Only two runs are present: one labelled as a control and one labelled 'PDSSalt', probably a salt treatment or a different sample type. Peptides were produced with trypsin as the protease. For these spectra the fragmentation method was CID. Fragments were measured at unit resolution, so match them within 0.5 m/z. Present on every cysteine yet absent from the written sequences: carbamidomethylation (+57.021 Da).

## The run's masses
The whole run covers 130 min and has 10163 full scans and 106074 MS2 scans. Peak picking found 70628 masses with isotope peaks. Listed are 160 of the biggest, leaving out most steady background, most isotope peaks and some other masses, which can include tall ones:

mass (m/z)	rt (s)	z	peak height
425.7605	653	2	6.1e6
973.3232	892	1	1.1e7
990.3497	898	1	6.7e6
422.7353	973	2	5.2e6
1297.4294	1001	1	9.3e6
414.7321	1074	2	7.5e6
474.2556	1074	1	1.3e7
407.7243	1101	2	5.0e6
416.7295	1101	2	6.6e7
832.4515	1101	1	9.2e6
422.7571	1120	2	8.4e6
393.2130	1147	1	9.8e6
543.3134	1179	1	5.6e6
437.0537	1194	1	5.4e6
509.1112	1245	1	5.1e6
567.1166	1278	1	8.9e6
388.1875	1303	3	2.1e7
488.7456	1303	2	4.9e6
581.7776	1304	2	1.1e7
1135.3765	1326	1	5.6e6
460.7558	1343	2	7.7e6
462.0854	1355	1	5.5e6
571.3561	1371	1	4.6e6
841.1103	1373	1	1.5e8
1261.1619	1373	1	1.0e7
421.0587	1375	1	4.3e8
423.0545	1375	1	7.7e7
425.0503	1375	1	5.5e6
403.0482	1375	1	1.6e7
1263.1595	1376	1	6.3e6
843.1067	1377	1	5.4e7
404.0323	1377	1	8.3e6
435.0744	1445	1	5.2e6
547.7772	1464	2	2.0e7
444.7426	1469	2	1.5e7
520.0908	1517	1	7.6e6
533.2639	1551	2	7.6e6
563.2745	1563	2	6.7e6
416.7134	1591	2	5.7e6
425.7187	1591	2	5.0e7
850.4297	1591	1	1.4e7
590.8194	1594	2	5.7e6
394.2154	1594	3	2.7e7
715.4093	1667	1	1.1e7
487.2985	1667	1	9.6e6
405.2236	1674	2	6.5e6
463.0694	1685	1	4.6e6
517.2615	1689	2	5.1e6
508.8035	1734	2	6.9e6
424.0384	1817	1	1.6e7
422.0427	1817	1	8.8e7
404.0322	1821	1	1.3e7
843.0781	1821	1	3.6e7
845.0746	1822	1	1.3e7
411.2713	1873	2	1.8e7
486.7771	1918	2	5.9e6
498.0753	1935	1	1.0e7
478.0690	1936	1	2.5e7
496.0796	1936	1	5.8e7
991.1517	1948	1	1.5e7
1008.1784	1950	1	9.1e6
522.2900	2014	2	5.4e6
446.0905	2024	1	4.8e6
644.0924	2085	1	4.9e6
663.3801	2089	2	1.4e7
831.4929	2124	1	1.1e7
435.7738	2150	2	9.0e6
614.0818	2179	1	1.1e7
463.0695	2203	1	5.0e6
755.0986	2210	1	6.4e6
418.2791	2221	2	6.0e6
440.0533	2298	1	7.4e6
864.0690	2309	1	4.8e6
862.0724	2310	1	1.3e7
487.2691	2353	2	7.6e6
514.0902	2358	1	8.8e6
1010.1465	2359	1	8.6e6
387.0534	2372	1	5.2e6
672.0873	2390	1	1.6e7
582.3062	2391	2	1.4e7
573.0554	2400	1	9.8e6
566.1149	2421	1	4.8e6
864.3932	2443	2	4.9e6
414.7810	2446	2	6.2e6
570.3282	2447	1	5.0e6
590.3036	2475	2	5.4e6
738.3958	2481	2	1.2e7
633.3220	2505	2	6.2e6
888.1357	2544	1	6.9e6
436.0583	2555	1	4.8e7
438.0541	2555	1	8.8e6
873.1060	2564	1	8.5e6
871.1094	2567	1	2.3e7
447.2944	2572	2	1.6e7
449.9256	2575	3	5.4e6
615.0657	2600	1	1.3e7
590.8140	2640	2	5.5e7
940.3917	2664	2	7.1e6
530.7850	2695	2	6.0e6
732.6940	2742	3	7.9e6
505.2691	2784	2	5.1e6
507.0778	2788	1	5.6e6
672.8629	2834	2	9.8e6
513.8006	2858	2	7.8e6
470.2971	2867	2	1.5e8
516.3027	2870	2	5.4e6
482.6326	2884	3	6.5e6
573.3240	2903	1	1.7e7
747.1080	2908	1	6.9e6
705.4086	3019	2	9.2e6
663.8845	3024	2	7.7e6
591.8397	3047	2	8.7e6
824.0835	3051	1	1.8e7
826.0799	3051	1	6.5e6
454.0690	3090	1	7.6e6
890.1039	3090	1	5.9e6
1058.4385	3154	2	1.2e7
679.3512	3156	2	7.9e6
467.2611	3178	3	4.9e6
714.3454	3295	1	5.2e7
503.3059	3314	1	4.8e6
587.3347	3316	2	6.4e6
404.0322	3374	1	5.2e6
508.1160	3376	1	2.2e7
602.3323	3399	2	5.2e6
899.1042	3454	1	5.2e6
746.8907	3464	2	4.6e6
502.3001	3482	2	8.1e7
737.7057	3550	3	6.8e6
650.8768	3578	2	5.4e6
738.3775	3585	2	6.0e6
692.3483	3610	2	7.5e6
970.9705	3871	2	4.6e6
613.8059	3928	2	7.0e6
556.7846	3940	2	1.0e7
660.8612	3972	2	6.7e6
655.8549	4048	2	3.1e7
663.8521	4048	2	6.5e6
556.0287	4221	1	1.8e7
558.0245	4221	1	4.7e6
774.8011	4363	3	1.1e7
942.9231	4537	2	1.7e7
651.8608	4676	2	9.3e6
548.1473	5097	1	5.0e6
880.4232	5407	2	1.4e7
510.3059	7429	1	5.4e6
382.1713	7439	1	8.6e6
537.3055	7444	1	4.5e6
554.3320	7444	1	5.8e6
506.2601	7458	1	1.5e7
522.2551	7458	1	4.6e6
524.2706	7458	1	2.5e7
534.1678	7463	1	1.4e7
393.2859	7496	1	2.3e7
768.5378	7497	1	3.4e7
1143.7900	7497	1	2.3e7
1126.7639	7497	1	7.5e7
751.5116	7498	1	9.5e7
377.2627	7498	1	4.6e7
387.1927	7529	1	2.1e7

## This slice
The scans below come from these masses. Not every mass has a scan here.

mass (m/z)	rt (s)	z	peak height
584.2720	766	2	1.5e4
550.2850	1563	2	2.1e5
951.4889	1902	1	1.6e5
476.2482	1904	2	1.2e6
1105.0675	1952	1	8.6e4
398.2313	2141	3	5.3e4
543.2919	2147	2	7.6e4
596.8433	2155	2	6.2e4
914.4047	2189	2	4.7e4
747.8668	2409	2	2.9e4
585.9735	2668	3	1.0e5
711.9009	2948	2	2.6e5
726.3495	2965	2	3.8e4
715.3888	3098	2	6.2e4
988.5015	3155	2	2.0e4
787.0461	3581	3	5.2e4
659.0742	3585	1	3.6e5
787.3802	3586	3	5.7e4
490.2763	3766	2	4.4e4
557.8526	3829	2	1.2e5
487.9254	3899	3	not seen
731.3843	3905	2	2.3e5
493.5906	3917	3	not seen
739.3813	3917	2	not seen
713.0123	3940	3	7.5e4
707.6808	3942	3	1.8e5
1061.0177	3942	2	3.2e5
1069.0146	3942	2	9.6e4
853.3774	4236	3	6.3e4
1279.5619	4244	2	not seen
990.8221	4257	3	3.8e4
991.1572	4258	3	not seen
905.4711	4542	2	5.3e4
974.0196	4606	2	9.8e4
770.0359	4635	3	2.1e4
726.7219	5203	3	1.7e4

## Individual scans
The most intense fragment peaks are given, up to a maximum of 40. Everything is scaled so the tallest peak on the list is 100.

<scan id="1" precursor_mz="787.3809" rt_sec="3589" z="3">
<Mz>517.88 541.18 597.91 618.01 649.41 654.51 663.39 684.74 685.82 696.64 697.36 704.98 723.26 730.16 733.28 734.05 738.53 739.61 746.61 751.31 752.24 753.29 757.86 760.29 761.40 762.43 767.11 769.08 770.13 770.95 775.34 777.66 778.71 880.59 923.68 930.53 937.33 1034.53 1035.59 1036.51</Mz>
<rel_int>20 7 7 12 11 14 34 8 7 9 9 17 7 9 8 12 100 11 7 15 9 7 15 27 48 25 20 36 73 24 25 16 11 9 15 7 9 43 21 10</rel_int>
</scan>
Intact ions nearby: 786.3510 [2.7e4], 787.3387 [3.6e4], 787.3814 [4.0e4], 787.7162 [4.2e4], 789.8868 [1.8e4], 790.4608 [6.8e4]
Marked peaks: y_9 (937.33); y_10 (1034.53); y_13^2 (723.26); y_16^2 (880.59); b_12^2 (663.39); y_7-H2O (761.40); b_11-H2O^2 (597.91); b_14-H2O^2 (746.61); y_10^2 or b_10-H2O^2 (517.88); y_12^2 or b_12-H2O^2 (654.51); y_7-H2O+i (762.43); y_10+i (1035.59)
Peptide: AATQDILTTHCIPSAMSDDLKA with an M+1 precursor (60%) / something unlisted (40%)

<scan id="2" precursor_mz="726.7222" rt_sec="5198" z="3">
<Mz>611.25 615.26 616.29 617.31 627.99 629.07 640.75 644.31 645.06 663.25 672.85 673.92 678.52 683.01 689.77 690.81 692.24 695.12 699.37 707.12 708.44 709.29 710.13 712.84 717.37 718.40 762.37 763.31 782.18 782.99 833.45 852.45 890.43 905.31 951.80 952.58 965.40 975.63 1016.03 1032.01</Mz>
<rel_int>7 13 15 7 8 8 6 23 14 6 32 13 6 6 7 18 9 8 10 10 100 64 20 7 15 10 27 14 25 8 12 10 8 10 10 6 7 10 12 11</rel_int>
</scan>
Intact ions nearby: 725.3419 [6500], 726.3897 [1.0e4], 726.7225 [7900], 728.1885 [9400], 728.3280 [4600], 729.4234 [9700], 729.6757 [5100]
Marked peaks: y_5 (615.26); y_6 (762.37); y_7 (833.45); y_15^2 (852.45); b_11^2 (616.29); b_12^2 (672.85); b_13^2 (708.44); b_14^2 (782.18); b_17^2 (951.80); b_18^2 (1016.03); y_6+i (763.31)
Peptide: RFGIESLLEADLAFPELEK with an M+1 precursor (90%)

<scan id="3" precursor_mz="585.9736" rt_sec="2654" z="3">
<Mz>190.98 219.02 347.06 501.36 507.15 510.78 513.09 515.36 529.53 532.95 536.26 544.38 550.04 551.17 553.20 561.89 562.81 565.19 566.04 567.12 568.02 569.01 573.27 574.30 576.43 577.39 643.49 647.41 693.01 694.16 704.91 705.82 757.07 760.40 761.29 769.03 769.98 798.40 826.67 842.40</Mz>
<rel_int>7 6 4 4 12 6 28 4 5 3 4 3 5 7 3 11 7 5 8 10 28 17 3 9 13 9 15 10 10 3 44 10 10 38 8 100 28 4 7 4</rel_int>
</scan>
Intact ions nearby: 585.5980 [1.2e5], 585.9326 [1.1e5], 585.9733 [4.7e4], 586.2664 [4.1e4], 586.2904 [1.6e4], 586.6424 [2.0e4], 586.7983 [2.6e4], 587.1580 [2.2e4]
Marked peaks: y_5 (573.27); y_8 (798.40); y_10^2 (529.53); y_12^2 (643.49); y_13^2 (693.01); y_14^2 (757.07)
Peptide: NEQVDIMKPGAVVEAR (90%)

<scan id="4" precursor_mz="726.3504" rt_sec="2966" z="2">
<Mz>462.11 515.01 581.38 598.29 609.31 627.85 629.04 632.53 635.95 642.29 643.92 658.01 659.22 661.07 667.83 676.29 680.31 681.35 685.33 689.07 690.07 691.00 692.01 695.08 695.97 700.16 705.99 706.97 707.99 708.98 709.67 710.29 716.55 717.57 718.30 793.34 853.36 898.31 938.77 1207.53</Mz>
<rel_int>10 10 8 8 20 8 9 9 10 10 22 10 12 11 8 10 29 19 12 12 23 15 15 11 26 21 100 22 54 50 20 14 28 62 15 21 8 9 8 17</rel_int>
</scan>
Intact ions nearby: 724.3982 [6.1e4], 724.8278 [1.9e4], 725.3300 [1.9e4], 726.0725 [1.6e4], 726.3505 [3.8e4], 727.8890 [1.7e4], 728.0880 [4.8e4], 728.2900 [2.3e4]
Marked peaks: y_4 (462.11); y_5 (609.31); y_6 (680.31); y_7 (793.34); y_11 (1207.53); y_12^2 (661.07); b_6 (659.22); b_6-NH3 (642.29); parent-H2O^2 (717.57)
Peptide: MLGNNEIAFESAR (99%)

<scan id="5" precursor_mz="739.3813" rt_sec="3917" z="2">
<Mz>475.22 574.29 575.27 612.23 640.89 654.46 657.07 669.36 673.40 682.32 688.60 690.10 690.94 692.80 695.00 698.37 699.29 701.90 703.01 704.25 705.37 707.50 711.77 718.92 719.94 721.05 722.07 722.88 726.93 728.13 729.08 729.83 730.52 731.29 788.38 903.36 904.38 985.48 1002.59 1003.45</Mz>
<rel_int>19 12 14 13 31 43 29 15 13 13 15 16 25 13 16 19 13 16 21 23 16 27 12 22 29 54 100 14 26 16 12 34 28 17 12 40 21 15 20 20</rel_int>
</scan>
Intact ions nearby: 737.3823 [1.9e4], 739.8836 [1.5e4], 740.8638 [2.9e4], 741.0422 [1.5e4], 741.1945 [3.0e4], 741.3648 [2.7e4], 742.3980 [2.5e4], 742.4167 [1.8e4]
Marked peaks: y_4 (475.22); y_5 (574.29); y_6 (673.40); y_7 (788.38); y_8 (903.36); y_9 (1002.59); y_12^2 (654.46); b_6 (575.27); y_9-NH3 or b_10-H2O (985.48); parent-H2O^2 (730.52)
Peptide: GISM[Oxidation]AVDDVVTNLK (99%)

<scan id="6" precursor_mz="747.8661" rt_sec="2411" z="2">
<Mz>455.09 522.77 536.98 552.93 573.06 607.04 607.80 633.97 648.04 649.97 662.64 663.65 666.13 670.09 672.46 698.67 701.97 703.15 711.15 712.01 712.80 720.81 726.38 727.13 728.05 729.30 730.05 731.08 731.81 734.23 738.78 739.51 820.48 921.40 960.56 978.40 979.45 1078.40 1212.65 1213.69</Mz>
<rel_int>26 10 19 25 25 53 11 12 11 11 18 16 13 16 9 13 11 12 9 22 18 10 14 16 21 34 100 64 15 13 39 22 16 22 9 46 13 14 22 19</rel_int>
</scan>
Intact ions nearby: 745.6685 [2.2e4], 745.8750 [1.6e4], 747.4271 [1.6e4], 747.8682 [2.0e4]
Marked peaks: y_6 (666.13); y_8 (820.48); y_9 (921.40); y_10 (978.40); parent-H2O^2 (738.78); y_10+i (979.45)
Peptide: IGCSVGTGPVDAAYK (90%)

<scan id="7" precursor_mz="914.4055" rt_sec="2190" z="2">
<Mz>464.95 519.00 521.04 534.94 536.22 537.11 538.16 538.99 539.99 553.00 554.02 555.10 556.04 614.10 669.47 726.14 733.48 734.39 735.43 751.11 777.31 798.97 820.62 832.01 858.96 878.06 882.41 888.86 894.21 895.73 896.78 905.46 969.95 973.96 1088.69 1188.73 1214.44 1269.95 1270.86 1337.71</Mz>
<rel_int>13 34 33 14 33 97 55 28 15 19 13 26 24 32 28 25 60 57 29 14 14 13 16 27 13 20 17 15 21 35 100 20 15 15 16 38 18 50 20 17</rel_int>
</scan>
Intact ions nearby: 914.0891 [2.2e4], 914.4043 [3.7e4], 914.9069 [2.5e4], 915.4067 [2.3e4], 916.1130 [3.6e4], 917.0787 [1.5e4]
Marked peaks: y_15 (1337.71); y_15^2 (669.47); y_17^2 (733.48); y_19^2 (820.62)
Peptide: TSSSGAGGGGGFSGGGNNMLR (90%)

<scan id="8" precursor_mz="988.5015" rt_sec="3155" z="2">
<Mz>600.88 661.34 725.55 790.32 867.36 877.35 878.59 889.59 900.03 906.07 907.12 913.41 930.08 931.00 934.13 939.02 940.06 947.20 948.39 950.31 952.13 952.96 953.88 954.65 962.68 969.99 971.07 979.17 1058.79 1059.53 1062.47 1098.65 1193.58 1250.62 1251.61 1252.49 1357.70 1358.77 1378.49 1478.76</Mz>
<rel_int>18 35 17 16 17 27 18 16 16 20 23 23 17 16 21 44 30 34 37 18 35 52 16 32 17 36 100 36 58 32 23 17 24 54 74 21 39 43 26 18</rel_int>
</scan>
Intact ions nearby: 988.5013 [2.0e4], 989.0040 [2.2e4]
Marked peaks: y_6 (661.34); y_7 (790.32); y_8 (877.35); y_9 (948.39); y_10 (1062.47); y_11 (1193.58); y_12 (1250.62); y_13 (1378.49); b_7 (725.55); b_9 (913.41); b_11 (1098.65); parent-H2O^2 (979.17)
Peptide: ILTAVVQGMNASEGNSEVR with an M+1 precursor (99%)

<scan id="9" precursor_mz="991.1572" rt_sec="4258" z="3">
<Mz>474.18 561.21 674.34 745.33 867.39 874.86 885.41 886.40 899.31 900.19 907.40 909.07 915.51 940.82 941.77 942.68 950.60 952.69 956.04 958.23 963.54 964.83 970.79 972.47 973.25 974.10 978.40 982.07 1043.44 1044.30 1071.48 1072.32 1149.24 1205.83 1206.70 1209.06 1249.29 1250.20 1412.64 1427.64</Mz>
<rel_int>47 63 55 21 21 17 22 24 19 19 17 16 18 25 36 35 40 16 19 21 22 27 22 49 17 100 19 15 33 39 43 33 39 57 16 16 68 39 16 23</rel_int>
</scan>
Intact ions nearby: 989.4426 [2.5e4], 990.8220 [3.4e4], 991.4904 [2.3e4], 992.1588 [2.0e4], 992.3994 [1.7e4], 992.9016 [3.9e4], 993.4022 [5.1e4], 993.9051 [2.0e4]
Marked peaks: y_4 (474.18); y_5 (561.21); y_6 (674.34); y_7 (745.33); y_9 (915.51); y_19^2 (950.60); y_21^2 (1043.44); b_10 (885.41); b_12 (1071.48); b_21^2 (978.40); b_25^2 (1149.24); b_26^2 (1205.83); b_27^2 (1249.29); b_10-H2O (867.39); y_30-NH3^2 or y_30-H2O^2 (1427.64); b_12+i (1072.32)
Peptide: VVSAADASAIGEPIDGDSEAVTGIALSPDSR with an M+1 precursor (90%)

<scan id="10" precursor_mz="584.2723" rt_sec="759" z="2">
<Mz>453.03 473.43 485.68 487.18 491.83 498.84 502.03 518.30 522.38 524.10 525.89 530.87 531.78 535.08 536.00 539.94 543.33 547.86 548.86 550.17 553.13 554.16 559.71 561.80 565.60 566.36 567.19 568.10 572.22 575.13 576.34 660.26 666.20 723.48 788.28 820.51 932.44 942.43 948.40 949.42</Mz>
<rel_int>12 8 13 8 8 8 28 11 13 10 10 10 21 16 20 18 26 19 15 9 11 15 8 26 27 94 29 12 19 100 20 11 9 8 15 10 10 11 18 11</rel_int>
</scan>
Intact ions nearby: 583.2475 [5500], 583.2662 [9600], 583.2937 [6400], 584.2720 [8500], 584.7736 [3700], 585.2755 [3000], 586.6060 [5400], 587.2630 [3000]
Marked peaks: y_7 (502.03); y_10 (788.28); y_12 (942.43); b_7 (666.20); b_8 (723.48); b_9 (820.51); b_11 (948.40); parent-H2O^2 (575.13); b_11+i (949.42)
Peptide: KPPGGNDGPGAGGS (99%)

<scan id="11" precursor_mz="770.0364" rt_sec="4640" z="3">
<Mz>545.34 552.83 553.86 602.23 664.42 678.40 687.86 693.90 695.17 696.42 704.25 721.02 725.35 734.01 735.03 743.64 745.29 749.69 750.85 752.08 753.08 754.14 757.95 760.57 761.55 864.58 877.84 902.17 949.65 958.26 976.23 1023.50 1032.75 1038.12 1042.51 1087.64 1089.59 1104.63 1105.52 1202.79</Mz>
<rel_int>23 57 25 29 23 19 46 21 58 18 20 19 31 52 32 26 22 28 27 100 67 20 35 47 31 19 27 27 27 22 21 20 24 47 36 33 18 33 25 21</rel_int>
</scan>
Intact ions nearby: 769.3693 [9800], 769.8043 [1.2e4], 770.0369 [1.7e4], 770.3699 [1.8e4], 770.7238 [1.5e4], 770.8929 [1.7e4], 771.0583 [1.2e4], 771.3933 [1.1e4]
Marked peaks: y_17^2 (976.23); b_17^2 (958.26); b_18^2 (1038.12); b_19^2 (1087.64)
Peptide: IENVELSEETDKLVDSICVD with an M+1 precursor (75%) / something unlisted (25%)

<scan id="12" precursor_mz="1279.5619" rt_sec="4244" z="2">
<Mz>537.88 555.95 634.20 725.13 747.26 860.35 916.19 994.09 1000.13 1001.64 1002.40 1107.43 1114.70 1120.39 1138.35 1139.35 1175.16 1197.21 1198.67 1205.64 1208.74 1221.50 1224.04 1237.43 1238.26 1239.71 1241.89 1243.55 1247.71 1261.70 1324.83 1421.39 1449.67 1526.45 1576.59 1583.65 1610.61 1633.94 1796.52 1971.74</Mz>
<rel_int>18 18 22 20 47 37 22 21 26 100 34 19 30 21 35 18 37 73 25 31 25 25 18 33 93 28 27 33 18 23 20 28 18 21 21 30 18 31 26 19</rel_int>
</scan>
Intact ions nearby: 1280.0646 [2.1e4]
Marked peaks: y_5 (634.20); y_6 (747.26); y_7 (860.35); y_13 (1583.65); y_17 (1971.74); y_21^2 (1208.74); b_11 (1138.35); b_11-H2O (1120.39); b_15-NH3 (1610.61); b_11+i (1139.35)
Peptide: AATDIDASTEYNMEDALLNDETR (90%)

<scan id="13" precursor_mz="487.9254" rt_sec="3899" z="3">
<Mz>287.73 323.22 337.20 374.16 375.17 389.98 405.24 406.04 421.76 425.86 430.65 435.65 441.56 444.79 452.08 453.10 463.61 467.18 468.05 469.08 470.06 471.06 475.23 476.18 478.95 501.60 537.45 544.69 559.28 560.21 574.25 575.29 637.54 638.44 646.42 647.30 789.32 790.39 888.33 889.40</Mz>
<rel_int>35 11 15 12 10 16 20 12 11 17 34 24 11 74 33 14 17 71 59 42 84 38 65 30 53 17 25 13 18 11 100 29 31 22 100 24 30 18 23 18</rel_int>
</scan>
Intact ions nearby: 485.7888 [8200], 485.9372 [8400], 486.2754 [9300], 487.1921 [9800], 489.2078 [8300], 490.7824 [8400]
Against scan 5, the neutral mass is about 15.99 Da lighter. Shared peaks include that scan's y_4 and y_5. Shifted by that mass, divided by the ion's charge: that scan's b_6 to 559.28, y_12^2 to 646.42.
Marked peaks: y_3 (374.16); y_4 (475.23); y_5 (574.25); y_5^2 (287.73); y_6^2 (337.20); y_8^2 (452.08); y_9^2 (501.60); y_10^2 (537.45); y_12^2 (646.42); b_6 (559.28); b_8 (789.32); b_9 (888.33); b_9^2 (444.79); b_11^2 (544.69); b_9-H2O^2 (435.65); y_5+i (575.29); b_8+i (790.39)
Peptide: GISMAVDDVVTNLK (99%)

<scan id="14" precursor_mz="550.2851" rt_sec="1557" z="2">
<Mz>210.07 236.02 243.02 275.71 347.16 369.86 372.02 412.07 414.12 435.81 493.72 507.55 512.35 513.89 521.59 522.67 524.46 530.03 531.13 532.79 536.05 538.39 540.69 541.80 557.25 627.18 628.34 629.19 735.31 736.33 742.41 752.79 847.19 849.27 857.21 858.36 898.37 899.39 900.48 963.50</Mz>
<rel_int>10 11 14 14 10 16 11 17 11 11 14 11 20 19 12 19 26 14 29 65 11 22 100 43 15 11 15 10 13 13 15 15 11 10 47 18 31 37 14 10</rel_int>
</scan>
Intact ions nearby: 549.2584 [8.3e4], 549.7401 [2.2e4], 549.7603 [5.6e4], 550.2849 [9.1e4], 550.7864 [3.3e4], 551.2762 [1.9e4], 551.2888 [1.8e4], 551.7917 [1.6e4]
Marked peaks: y_3 (347.16); y_5 (557.25); y_6 (628.34); y_7 (742.41); y_8 (857.21); y_9^2 (493.72); b_2 (243.02); b_7-H2O (735.31); y_8+i (858.36)
Peptide: IEDNAPIAEK (99%)

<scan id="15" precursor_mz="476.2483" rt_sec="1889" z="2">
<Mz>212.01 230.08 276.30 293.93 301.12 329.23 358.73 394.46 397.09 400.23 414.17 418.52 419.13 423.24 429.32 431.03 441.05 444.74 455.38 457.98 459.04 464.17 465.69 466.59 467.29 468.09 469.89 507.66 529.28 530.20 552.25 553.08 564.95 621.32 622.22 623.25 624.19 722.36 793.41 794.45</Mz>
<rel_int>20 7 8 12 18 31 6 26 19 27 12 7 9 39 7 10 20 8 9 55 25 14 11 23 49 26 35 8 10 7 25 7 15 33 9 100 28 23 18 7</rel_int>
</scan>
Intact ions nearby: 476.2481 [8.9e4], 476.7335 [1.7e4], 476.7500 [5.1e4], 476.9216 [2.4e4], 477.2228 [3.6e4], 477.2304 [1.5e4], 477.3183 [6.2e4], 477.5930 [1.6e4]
Marked peaks: y_2 (276.30); y_3 (423.24); y_4 (552.25); y_5 (623.25); y_6 (722.36); y_7 (793.41); b_3 (230.08); b_4 (329.23); b_5 (400.23); b_6 (529.28); b_3-H2O (212.01); parent-H2O^2 (467.29); y_4+i (553.08); y_5+i (624.19); y_7+i (794.45)
Peptide: ASAVAEFTR (99%)

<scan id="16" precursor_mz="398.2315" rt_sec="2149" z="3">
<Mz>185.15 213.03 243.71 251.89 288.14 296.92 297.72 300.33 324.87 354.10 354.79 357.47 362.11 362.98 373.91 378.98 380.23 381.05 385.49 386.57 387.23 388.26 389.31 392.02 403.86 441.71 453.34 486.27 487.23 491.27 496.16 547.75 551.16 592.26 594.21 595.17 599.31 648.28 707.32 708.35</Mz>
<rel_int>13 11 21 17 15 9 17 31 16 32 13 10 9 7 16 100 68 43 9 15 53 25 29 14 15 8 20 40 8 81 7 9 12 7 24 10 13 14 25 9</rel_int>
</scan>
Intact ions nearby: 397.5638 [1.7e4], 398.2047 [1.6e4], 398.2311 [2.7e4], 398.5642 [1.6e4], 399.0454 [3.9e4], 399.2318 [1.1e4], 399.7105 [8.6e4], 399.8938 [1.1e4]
Marked peaks: y_2 (288.14); y_3 (387.23); y_4 (486.27); y_4^2 (243.71); y_5 (599.31); y_5^2 (300.33); b_3 (380.23); b_5 (594.21); b_5^2 (297.72); b_6 (707.32); b_6^2 (354.10); b_7^2 (403.86); b_8^2 (453.34); b_3-H2O (362.11); y_4+i (487.23); b_5+i (595.17); b_6+i (708.35)
Peptide: HQNVDIVVIR (99%)

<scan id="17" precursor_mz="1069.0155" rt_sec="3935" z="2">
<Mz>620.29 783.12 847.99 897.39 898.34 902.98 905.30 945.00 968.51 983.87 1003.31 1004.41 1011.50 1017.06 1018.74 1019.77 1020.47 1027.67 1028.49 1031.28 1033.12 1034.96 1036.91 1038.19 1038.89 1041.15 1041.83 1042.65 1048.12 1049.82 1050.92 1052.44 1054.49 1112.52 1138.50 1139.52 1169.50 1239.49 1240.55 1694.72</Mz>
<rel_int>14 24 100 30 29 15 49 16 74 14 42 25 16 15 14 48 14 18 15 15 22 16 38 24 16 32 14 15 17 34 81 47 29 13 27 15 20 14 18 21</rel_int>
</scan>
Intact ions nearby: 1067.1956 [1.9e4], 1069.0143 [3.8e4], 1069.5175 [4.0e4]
Marked peaks: y_5 (620.29); y_7 (897.39); y_8 (968.51); y_10 (1138.50); y_11 (1239.49); y_15 (1694.72); y_15^2 (847.99); y_16^2 (905.30); b_8 (898.34); b_11 (1169.50); b_12 (1240.55); b_10-H2O (1052.44); y_10+i (1139.52)
Peptide: ITIDPDDQTAVANYAQVM[Oxidation]R (90%)

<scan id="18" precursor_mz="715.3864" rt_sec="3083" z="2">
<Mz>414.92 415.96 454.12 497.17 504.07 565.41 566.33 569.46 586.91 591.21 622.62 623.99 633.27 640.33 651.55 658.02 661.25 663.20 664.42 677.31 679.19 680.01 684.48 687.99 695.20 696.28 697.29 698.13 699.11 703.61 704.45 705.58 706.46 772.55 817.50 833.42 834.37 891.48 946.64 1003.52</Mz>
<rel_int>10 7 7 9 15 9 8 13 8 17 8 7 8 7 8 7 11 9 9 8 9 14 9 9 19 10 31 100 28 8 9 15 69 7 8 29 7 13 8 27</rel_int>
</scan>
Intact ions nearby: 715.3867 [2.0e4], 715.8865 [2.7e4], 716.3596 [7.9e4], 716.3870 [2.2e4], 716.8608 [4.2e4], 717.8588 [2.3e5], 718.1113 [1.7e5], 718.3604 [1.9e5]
Marked peaks: y_4 (504.07); y_5 (591.21); y_6 (704.45); y_7 (833.42); y_8 (946.64); y_9 (1003.52); parent-H2O^2 (706.46); y_7+i (834.37)
Peptide: GLGAQGIELSETVR (95%)

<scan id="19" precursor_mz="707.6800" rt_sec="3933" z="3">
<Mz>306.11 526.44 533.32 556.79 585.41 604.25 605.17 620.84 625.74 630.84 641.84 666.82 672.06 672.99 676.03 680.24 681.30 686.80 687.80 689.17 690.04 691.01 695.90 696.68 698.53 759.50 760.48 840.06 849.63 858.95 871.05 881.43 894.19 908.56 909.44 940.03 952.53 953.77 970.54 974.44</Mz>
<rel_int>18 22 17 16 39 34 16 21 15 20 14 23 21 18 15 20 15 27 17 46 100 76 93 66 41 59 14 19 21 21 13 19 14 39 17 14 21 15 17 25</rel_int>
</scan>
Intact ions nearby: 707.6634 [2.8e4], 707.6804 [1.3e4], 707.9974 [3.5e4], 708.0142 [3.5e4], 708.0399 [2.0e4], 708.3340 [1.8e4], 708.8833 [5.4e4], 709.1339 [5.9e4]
Relative to scan 17, the neutral mass is about 16.00 Da lighter. Shifted by that mass, divided by the ion's charge: scan 17's y_5 to 604.25, y_7 to 881.43, y_8 to 952.53, y_15^2 to 840.06.
Marked peaks: y_2 (306.11); y_4 (533.32); y_5 (604.25); y_7 (881.43); y_8 (952.53); y_9^2 (526.44); y_15^2 (840.06); b_11^2 (585.41); b_12^2 (620.84); b_14^2 (759.50); b_16^2 (858.95); b_17^2 (908.56); b_18^2 (974.44); y_5+i (605.17)
Peptide: ITIDPDDQTAVANYAQVMR (90%)

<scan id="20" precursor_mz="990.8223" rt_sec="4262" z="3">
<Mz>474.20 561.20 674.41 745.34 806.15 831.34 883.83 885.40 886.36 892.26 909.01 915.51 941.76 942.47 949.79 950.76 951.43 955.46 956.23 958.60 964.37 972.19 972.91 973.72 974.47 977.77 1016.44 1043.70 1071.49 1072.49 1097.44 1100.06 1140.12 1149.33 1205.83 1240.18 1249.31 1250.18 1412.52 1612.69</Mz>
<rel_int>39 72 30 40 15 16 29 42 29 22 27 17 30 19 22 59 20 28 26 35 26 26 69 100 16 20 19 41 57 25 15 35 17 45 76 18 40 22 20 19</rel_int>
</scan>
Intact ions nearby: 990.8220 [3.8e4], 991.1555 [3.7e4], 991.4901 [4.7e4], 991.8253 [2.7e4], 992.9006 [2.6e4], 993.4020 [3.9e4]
Marked peaks: y_4 (474.20); y_5 (561.20); y_6 (674.41); y_7 (745.34); y_9 (915.51); y_10 (1016.44); y_19^2 (950.76); y_21^2 (1043.70); y_22^2 (1100.06); b_10 (885.40); b_11 (942.47); b_12 (1071.49); b_21^2 (977.77); b_25^2 (1149.33); b_26^2 (1205.83); b_27^2 (1249.31); b_19-H2O^2 (883.83); b_25-H2O^2 (1140.12); b_27-H2O^2 (1240.18); b_10+i (886.36); b_12+i (1072.49)
Peptide: VVSAADASAIGEPIDGDSEAVTGIALSPDSR (90%)

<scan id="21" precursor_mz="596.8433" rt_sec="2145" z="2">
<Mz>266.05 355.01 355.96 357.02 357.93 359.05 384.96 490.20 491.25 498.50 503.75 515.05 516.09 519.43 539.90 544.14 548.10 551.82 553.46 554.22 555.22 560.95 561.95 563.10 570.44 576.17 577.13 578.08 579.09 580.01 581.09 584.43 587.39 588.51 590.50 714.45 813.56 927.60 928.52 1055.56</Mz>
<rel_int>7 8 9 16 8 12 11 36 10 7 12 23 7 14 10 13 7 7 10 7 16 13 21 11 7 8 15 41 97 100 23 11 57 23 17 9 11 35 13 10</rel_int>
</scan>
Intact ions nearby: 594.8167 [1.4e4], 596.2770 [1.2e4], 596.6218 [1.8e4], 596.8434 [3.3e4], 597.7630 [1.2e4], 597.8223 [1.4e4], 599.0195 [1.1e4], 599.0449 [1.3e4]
Marked peaks: y_6 (714.45); y_7 (813.56); y_8 (927.60); y_9 (1055.56); b_2 (266.05); b_5-H2O (576.17); b_5-NH3 (577.13); parent-H2O^2 (587.39); y_8+i (928.52)
Peptide: HQNVDIVVIR (90%)

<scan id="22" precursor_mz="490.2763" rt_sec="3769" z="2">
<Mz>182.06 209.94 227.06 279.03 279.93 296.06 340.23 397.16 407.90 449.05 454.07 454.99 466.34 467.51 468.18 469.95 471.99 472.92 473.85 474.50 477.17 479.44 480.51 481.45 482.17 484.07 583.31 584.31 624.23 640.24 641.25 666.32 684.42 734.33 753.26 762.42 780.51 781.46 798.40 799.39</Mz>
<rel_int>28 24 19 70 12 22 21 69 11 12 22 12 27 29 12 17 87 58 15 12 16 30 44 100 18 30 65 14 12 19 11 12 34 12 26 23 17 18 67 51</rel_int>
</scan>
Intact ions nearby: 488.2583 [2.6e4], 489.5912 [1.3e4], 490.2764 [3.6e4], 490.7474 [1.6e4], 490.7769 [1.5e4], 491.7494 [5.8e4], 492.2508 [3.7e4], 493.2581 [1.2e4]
Marked peaks: y_1 (182.06); y_2 (296.06); y_6 (640.24); y_7 (753.26); b_2 (227.06); b_3 (340.23); b_7 (684.42); b_8 (798.40); y_2-NH3 (279.03); b_7-H2O (666.32); b_8-NH3 (781.46); y_3 or b_4 (397.16); y_5 or b_6 (583.31); parent-H2O^2 (481.45)
Peptide: ILLGSVTNY (99%)

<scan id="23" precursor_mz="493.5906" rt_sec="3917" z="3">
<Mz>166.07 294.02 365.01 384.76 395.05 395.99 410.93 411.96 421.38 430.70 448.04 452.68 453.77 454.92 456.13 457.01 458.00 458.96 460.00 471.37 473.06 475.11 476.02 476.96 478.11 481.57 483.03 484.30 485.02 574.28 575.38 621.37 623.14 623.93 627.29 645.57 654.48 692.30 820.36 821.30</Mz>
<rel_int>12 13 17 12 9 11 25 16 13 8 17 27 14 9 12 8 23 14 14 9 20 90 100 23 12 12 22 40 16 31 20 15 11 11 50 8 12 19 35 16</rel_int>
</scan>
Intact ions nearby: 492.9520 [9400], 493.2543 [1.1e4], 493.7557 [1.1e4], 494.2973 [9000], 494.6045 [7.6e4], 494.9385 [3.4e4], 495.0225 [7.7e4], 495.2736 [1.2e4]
Marked peaks: y_4 (475.11); y_5 (574.28); y_12^2 (654.48); b_5 (476.02); b_9^2 or y_8^2 (452.68); b_5+i (476.96)
Peptide: GISM[Oxidation]AVDDVVTNLK with an M+1 precursor (60%) / something unlisted (40%)

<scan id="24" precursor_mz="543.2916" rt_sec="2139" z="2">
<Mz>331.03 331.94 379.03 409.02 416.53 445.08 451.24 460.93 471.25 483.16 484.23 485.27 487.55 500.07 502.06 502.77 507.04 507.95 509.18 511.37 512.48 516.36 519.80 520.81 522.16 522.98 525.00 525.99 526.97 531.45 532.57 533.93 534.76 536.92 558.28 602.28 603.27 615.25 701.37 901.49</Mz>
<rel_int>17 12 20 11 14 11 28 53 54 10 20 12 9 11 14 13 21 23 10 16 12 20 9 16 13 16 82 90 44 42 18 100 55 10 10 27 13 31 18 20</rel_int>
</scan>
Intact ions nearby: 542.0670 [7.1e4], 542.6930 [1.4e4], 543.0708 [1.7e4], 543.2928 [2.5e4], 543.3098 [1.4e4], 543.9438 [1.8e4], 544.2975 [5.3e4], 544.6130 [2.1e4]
Marked peaks: y_4 (471.25); y_5 (602.28); y_6 (701.37); y_8 (901.49); y_8^2 (451.24); y_9^2 (507.95); b_5 (484.23); b_6 (615.25); parent-H2O^2 (533.93); y_5+i (603.27)
Peptide: AIAEVMPQAR (99%)

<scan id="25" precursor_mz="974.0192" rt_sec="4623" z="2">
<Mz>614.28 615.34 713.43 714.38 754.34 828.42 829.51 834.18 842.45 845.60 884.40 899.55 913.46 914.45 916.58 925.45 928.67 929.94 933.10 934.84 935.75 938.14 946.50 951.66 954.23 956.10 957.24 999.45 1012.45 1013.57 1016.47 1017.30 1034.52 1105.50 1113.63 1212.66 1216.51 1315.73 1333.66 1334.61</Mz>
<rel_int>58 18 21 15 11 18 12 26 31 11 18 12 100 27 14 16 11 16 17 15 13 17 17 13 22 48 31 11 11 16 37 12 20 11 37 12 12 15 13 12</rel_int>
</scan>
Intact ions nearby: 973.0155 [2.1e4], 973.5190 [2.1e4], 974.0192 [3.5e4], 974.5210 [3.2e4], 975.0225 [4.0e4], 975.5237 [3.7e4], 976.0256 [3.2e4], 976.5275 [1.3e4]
Marked peaks: y_6 (614.28); y_7 (713.43); y_8 (842.45); y_9 (913.46); y_10 (1012.45); y_11 (1113.63); y_12 (1212.66); b_9 (1034.52); b_10 (1105.50); b_12 (1333.66); b_9-H2O (1016.47); b_11-H2O (1216.51); b_12-H2O (1315.73); y_6+i (615.34); y_9+i (914.45); b_9-H2O+i (1017.30); b_12+i (1334.61)
Peptide: EELYSLVTVAEVPAEGLK (90%)

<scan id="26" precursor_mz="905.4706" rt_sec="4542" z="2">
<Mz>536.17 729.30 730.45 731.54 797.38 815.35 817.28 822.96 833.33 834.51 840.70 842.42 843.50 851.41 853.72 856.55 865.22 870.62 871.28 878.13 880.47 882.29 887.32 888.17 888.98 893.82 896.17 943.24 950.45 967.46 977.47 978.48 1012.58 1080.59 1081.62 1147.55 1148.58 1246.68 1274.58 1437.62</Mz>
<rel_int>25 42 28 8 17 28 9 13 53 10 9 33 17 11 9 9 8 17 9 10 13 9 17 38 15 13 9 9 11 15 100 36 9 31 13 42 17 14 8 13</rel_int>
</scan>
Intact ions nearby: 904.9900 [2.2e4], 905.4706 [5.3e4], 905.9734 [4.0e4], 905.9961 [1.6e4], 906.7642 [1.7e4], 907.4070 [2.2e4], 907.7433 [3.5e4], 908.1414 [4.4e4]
Marked peaks: y_8 (880.47); y_9 (977.47); y_11 (1147.55); y_12 (1246.68); b_8 (833.33); b_13 (1274.58); b_14 (1437.62); b_8-H2O (815.35); y_4 or a_5 (536.17); b_8+i (834.51); y_9+i (978.48); y_11+i (1148.58)
Peptide: DITSFVGLPTGSVYPTR (90%)

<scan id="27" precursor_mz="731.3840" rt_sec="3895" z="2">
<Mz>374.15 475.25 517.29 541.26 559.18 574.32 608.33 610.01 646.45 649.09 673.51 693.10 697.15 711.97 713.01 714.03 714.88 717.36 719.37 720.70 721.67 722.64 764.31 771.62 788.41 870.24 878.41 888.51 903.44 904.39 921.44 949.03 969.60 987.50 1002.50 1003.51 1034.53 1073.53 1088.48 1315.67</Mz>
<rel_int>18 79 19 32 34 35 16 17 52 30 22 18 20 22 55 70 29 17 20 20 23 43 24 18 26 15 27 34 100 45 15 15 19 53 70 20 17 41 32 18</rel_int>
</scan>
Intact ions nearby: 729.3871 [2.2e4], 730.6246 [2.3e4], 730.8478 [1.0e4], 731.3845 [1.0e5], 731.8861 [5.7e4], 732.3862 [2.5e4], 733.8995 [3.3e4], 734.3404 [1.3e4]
The same neutral mass as scan 13, in a different charge state and at about the same time. The peaks in common include scan 13's b_6, b_9, y_3, y_4, y_5 and y_12^2.
Marked peaks: y_3 (374.15); y_4 (475.25); y_5 (574.32); y_6 (673.51); y_7 (788.41); y_8 (903.44); y_9 (1002.50); y_10 (1073.53); y_12^2 (646.45); b_6 (559.18); b_9 (888.51); b_10 (987.50); b_11 (1088.48); b_13 (1315.67); b_6-H2O (541.26); parent-H2O^2 (722.64); y_8+i (904.39); y_9+i (1003.51)
Peptide: GISMAVDDVVTNLK (99%)

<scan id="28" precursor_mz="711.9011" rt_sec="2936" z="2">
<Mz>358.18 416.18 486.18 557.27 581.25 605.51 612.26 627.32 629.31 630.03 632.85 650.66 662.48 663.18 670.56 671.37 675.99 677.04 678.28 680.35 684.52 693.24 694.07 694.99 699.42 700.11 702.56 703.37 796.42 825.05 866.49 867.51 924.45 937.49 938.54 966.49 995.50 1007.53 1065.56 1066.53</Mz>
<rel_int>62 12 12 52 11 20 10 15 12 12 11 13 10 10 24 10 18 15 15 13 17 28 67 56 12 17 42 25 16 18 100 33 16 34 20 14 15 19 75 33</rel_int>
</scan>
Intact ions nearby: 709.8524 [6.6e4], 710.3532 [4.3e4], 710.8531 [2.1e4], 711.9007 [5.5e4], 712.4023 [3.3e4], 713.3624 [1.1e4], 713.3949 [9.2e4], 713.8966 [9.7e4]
Marked peaks: y_4 (358.18); y_7 (627.32); y_10 (866.49); y_11 (937.49); y_14^2 (632.85); b_5 (486.18); b_6 (557.27); b_9 (796.42); b_11 (966.49); b_12 (1065.56); parent-H2O^2 (702.56); y_10+i (867.51); y_11+i (938.54); b_12+i (1066.53)
Peptide: SAVEVAPAAGLVPGGK (90%)

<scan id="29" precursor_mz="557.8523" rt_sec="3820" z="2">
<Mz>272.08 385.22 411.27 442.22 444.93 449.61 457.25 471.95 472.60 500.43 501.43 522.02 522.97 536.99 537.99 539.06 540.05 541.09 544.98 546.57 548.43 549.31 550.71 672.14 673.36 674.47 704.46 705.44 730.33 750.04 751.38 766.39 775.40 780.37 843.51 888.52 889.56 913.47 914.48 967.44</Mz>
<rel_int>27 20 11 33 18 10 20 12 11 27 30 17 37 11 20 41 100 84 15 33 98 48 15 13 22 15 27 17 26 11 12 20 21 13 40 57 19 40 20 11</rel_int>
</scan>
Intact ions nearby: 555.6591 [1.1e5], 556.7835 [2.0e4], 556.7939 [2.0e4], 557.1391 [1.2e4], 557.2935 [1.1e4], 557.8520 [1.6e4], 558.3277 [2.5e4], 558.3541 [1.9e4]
Marked peaks: y_2 (272.08); y_3 (385.22); y_4 (442.22); y_6 (704.46); y_7 (775.40); y_8 (888.52); y_8^2 (444.93); y_9^2 (501.43); b_4 (411.27); b_6 (673.36); b_7 (730.33); b_8 (843.51); y_8+i (889.56)
Peptide: ILLAYVGIPR (99%)

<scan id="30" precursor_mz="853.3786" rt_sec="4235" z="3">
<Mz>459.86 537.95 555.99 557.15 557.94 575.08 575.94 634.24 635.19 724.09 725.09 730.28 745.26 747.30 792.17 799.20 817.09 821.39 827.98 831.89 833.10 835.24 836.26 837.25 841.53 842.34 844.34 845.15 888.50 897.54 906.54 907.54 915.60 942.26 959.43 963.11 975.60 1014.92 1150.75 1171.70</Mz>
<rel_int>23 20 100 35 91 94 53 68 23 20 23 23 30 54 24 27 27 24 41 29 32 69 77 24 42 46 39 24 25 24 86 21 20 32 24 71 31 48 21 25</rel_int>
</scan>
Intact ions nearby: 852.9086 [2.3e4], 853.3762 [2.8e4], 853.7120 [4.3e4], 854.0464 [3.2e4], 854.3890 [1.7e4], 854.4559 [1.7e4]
Marked peaks: y_5 (634.24); y_6 (747.30); y_13^2 (792.17); b_8 (745.26); b_17^2 (906.54); b_18^2 (963.11); y_6-NH3 (730.28); b_17-H2O^2 (897.54); y_5+i (635.19)
Peptide: AATDIDASTEYNMEDALLNDETR (60%) / something unlisted (40%)

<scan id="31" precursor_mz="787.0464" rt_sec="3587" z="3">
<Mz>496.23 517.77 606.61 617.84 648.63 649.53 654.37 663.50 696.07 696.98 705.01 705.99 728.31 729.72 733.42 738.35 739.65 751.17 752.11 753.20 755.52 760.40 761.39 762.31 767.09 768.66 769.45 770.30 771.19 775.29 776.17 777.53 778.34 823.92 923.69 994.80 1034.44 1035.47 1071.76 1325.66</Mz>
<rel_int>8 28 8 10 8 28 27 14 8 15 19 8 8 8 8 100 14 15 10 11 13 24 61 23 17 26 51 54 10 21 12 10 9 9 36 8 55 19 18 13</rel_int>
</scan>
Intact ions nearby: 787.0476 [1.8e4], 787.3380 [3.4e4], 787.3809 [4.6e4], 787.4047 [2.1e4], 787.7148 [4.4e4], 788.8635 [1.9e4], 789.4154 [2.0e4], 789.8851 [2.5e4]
Marked peaks: y_10 (1034.44); y_15^2 (823.92); y_18^2 (994.80); b_11^2 (606.61); b_12 (1325.66); b_14^2 (755.52); b_20^2 (1071.76); y_7-H2O (761.39); y_10^2 or b_10-H2O^2 (517.77); y_12^2 or b_12-H2O^2 (654.37); b_12^2 or y_18^3 (663.50); y_7-H2O+i (762.31); y_10+i (1035.47)
Peptide: AATQDILTTHCIPSAMSDDLKA (90%)

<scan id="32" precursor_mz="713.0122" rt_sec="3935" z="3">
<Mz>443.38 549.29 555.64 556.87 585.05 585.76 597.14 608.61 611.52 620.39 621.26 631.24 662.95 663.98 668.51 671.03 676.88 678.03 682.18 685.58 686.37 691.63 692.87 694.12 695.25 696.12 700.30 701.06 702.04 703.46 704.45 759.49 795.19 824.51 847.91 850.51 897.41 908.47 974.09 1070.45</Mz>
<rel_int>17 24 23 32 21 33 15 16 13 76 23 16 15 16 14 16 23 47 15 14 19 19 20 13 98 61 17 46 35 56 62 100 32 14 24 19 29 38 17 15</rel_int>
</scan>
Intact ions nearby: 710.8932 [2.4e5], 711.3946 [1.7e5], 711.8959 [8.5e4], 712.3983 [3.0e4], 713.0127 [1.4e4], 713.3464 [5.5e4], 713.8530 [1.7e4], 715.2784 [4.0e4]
Relative to scan 19, this peptide measures about 16.00 Da heavier. Shared peaks include that scan's b_11^2, b_14^2 and b_17^2. Moved by the same mass, divided by the ion's charge: scan 19's y_4 to 549.29, y_7 to 897.41, y_15^2 to 847.91.
Marked peaks: y_4 (549.29); y_7 (897.41); y_15^2 (847.91); b_4 (443.38); b_10 (1070.45); b_11^2 (585.76); b_13^2 (678.03); b_14^2 (759.49); b_15^2 (795.19); b_17^2 (908.47); y_5 or y_11^2 (620.39)
Peptide: ITIDPDDQTAVANYAQVM[Oxidation]R (90%)

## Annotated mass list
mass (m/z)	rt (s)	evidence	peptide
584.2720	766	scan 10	KPPGGNDGPGAGGS
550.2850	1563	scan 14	IEDNAPIAEK
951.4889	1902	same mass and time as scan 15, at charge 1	ASAVAEFTR
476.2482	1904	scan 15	ASAVAEFTR
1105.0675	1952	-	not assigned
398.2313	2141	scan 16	HQNVDIVVIR
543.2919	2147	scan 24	AIAEVMPQAR
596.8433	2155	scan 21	HQNVDIVVIR
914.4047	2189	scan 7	TSSSGAGGGGGFSGGGNNMLR
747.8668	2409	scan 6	IGCSVGTGPVDAAYK
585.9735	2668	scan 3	NEQVDIMKPGAVVEAR
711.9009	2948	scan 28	SAVEVAPAAGLVPGGK
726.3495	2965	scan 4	MLGNNEIAFESAR
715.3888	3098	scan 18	GLGAQGIELSETVR
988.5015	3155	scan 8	ILTAVVQGMNASEGNSEVR with an M+1 precursor
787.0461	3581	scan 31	AATQDILTTHCIPSAMSDDLKA
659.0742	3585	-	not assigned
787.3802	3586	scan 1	AATQDILTTHCIPSAMSDDLKA with an M+1 precursor (uncertain)
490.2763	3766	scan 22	ILLGSVTNY
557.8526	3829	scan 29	ILLAYVGIPR
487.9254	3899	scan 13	GISMAVDDVVTNLK
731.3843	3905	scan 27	GISMAVDDVVTNLK
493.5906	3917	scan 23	GISM[Oxidation]AVDDVVTNLK with an M+1 precursor (uncertain)
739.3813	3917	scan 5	GISM[Oxidation]AVDDVVTNLK
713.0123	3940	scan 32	ITIDPDDQTAVANYAQVM[Oxidation]R
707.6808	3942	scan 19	ITIDPDDQTAVANYAQVMR
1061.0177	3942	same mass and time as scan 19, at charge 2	ITIDPDDQTAVANYAQVMR
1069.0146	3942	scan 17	ITIDPDDQTAVANYAQVM[Oxidation]R
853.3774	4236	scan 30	AATDIDASTEYNMEDALLNDETR (uncertain)
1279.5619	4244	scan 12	AATDIDASTEYNMEDALLNDETR
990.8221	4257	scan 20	VVSAADASAIGEPIDGDSEAVTGIALSPDSR
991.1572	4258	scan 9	VVSAADASAIGEPIDGDSEAVTGIALSPDSR with an M+1 precursor
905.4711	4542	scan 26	DITSFVGLPTGSVYPTR
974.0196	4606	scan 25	EELYSLVTVAEVPAEGLK
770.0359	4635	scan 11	IENVELSEETDKLVDSICVD with an M+1 precursor (uncertain)
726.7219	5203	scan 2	RFGIESLLEADLAFPELEK with an M+1 precursor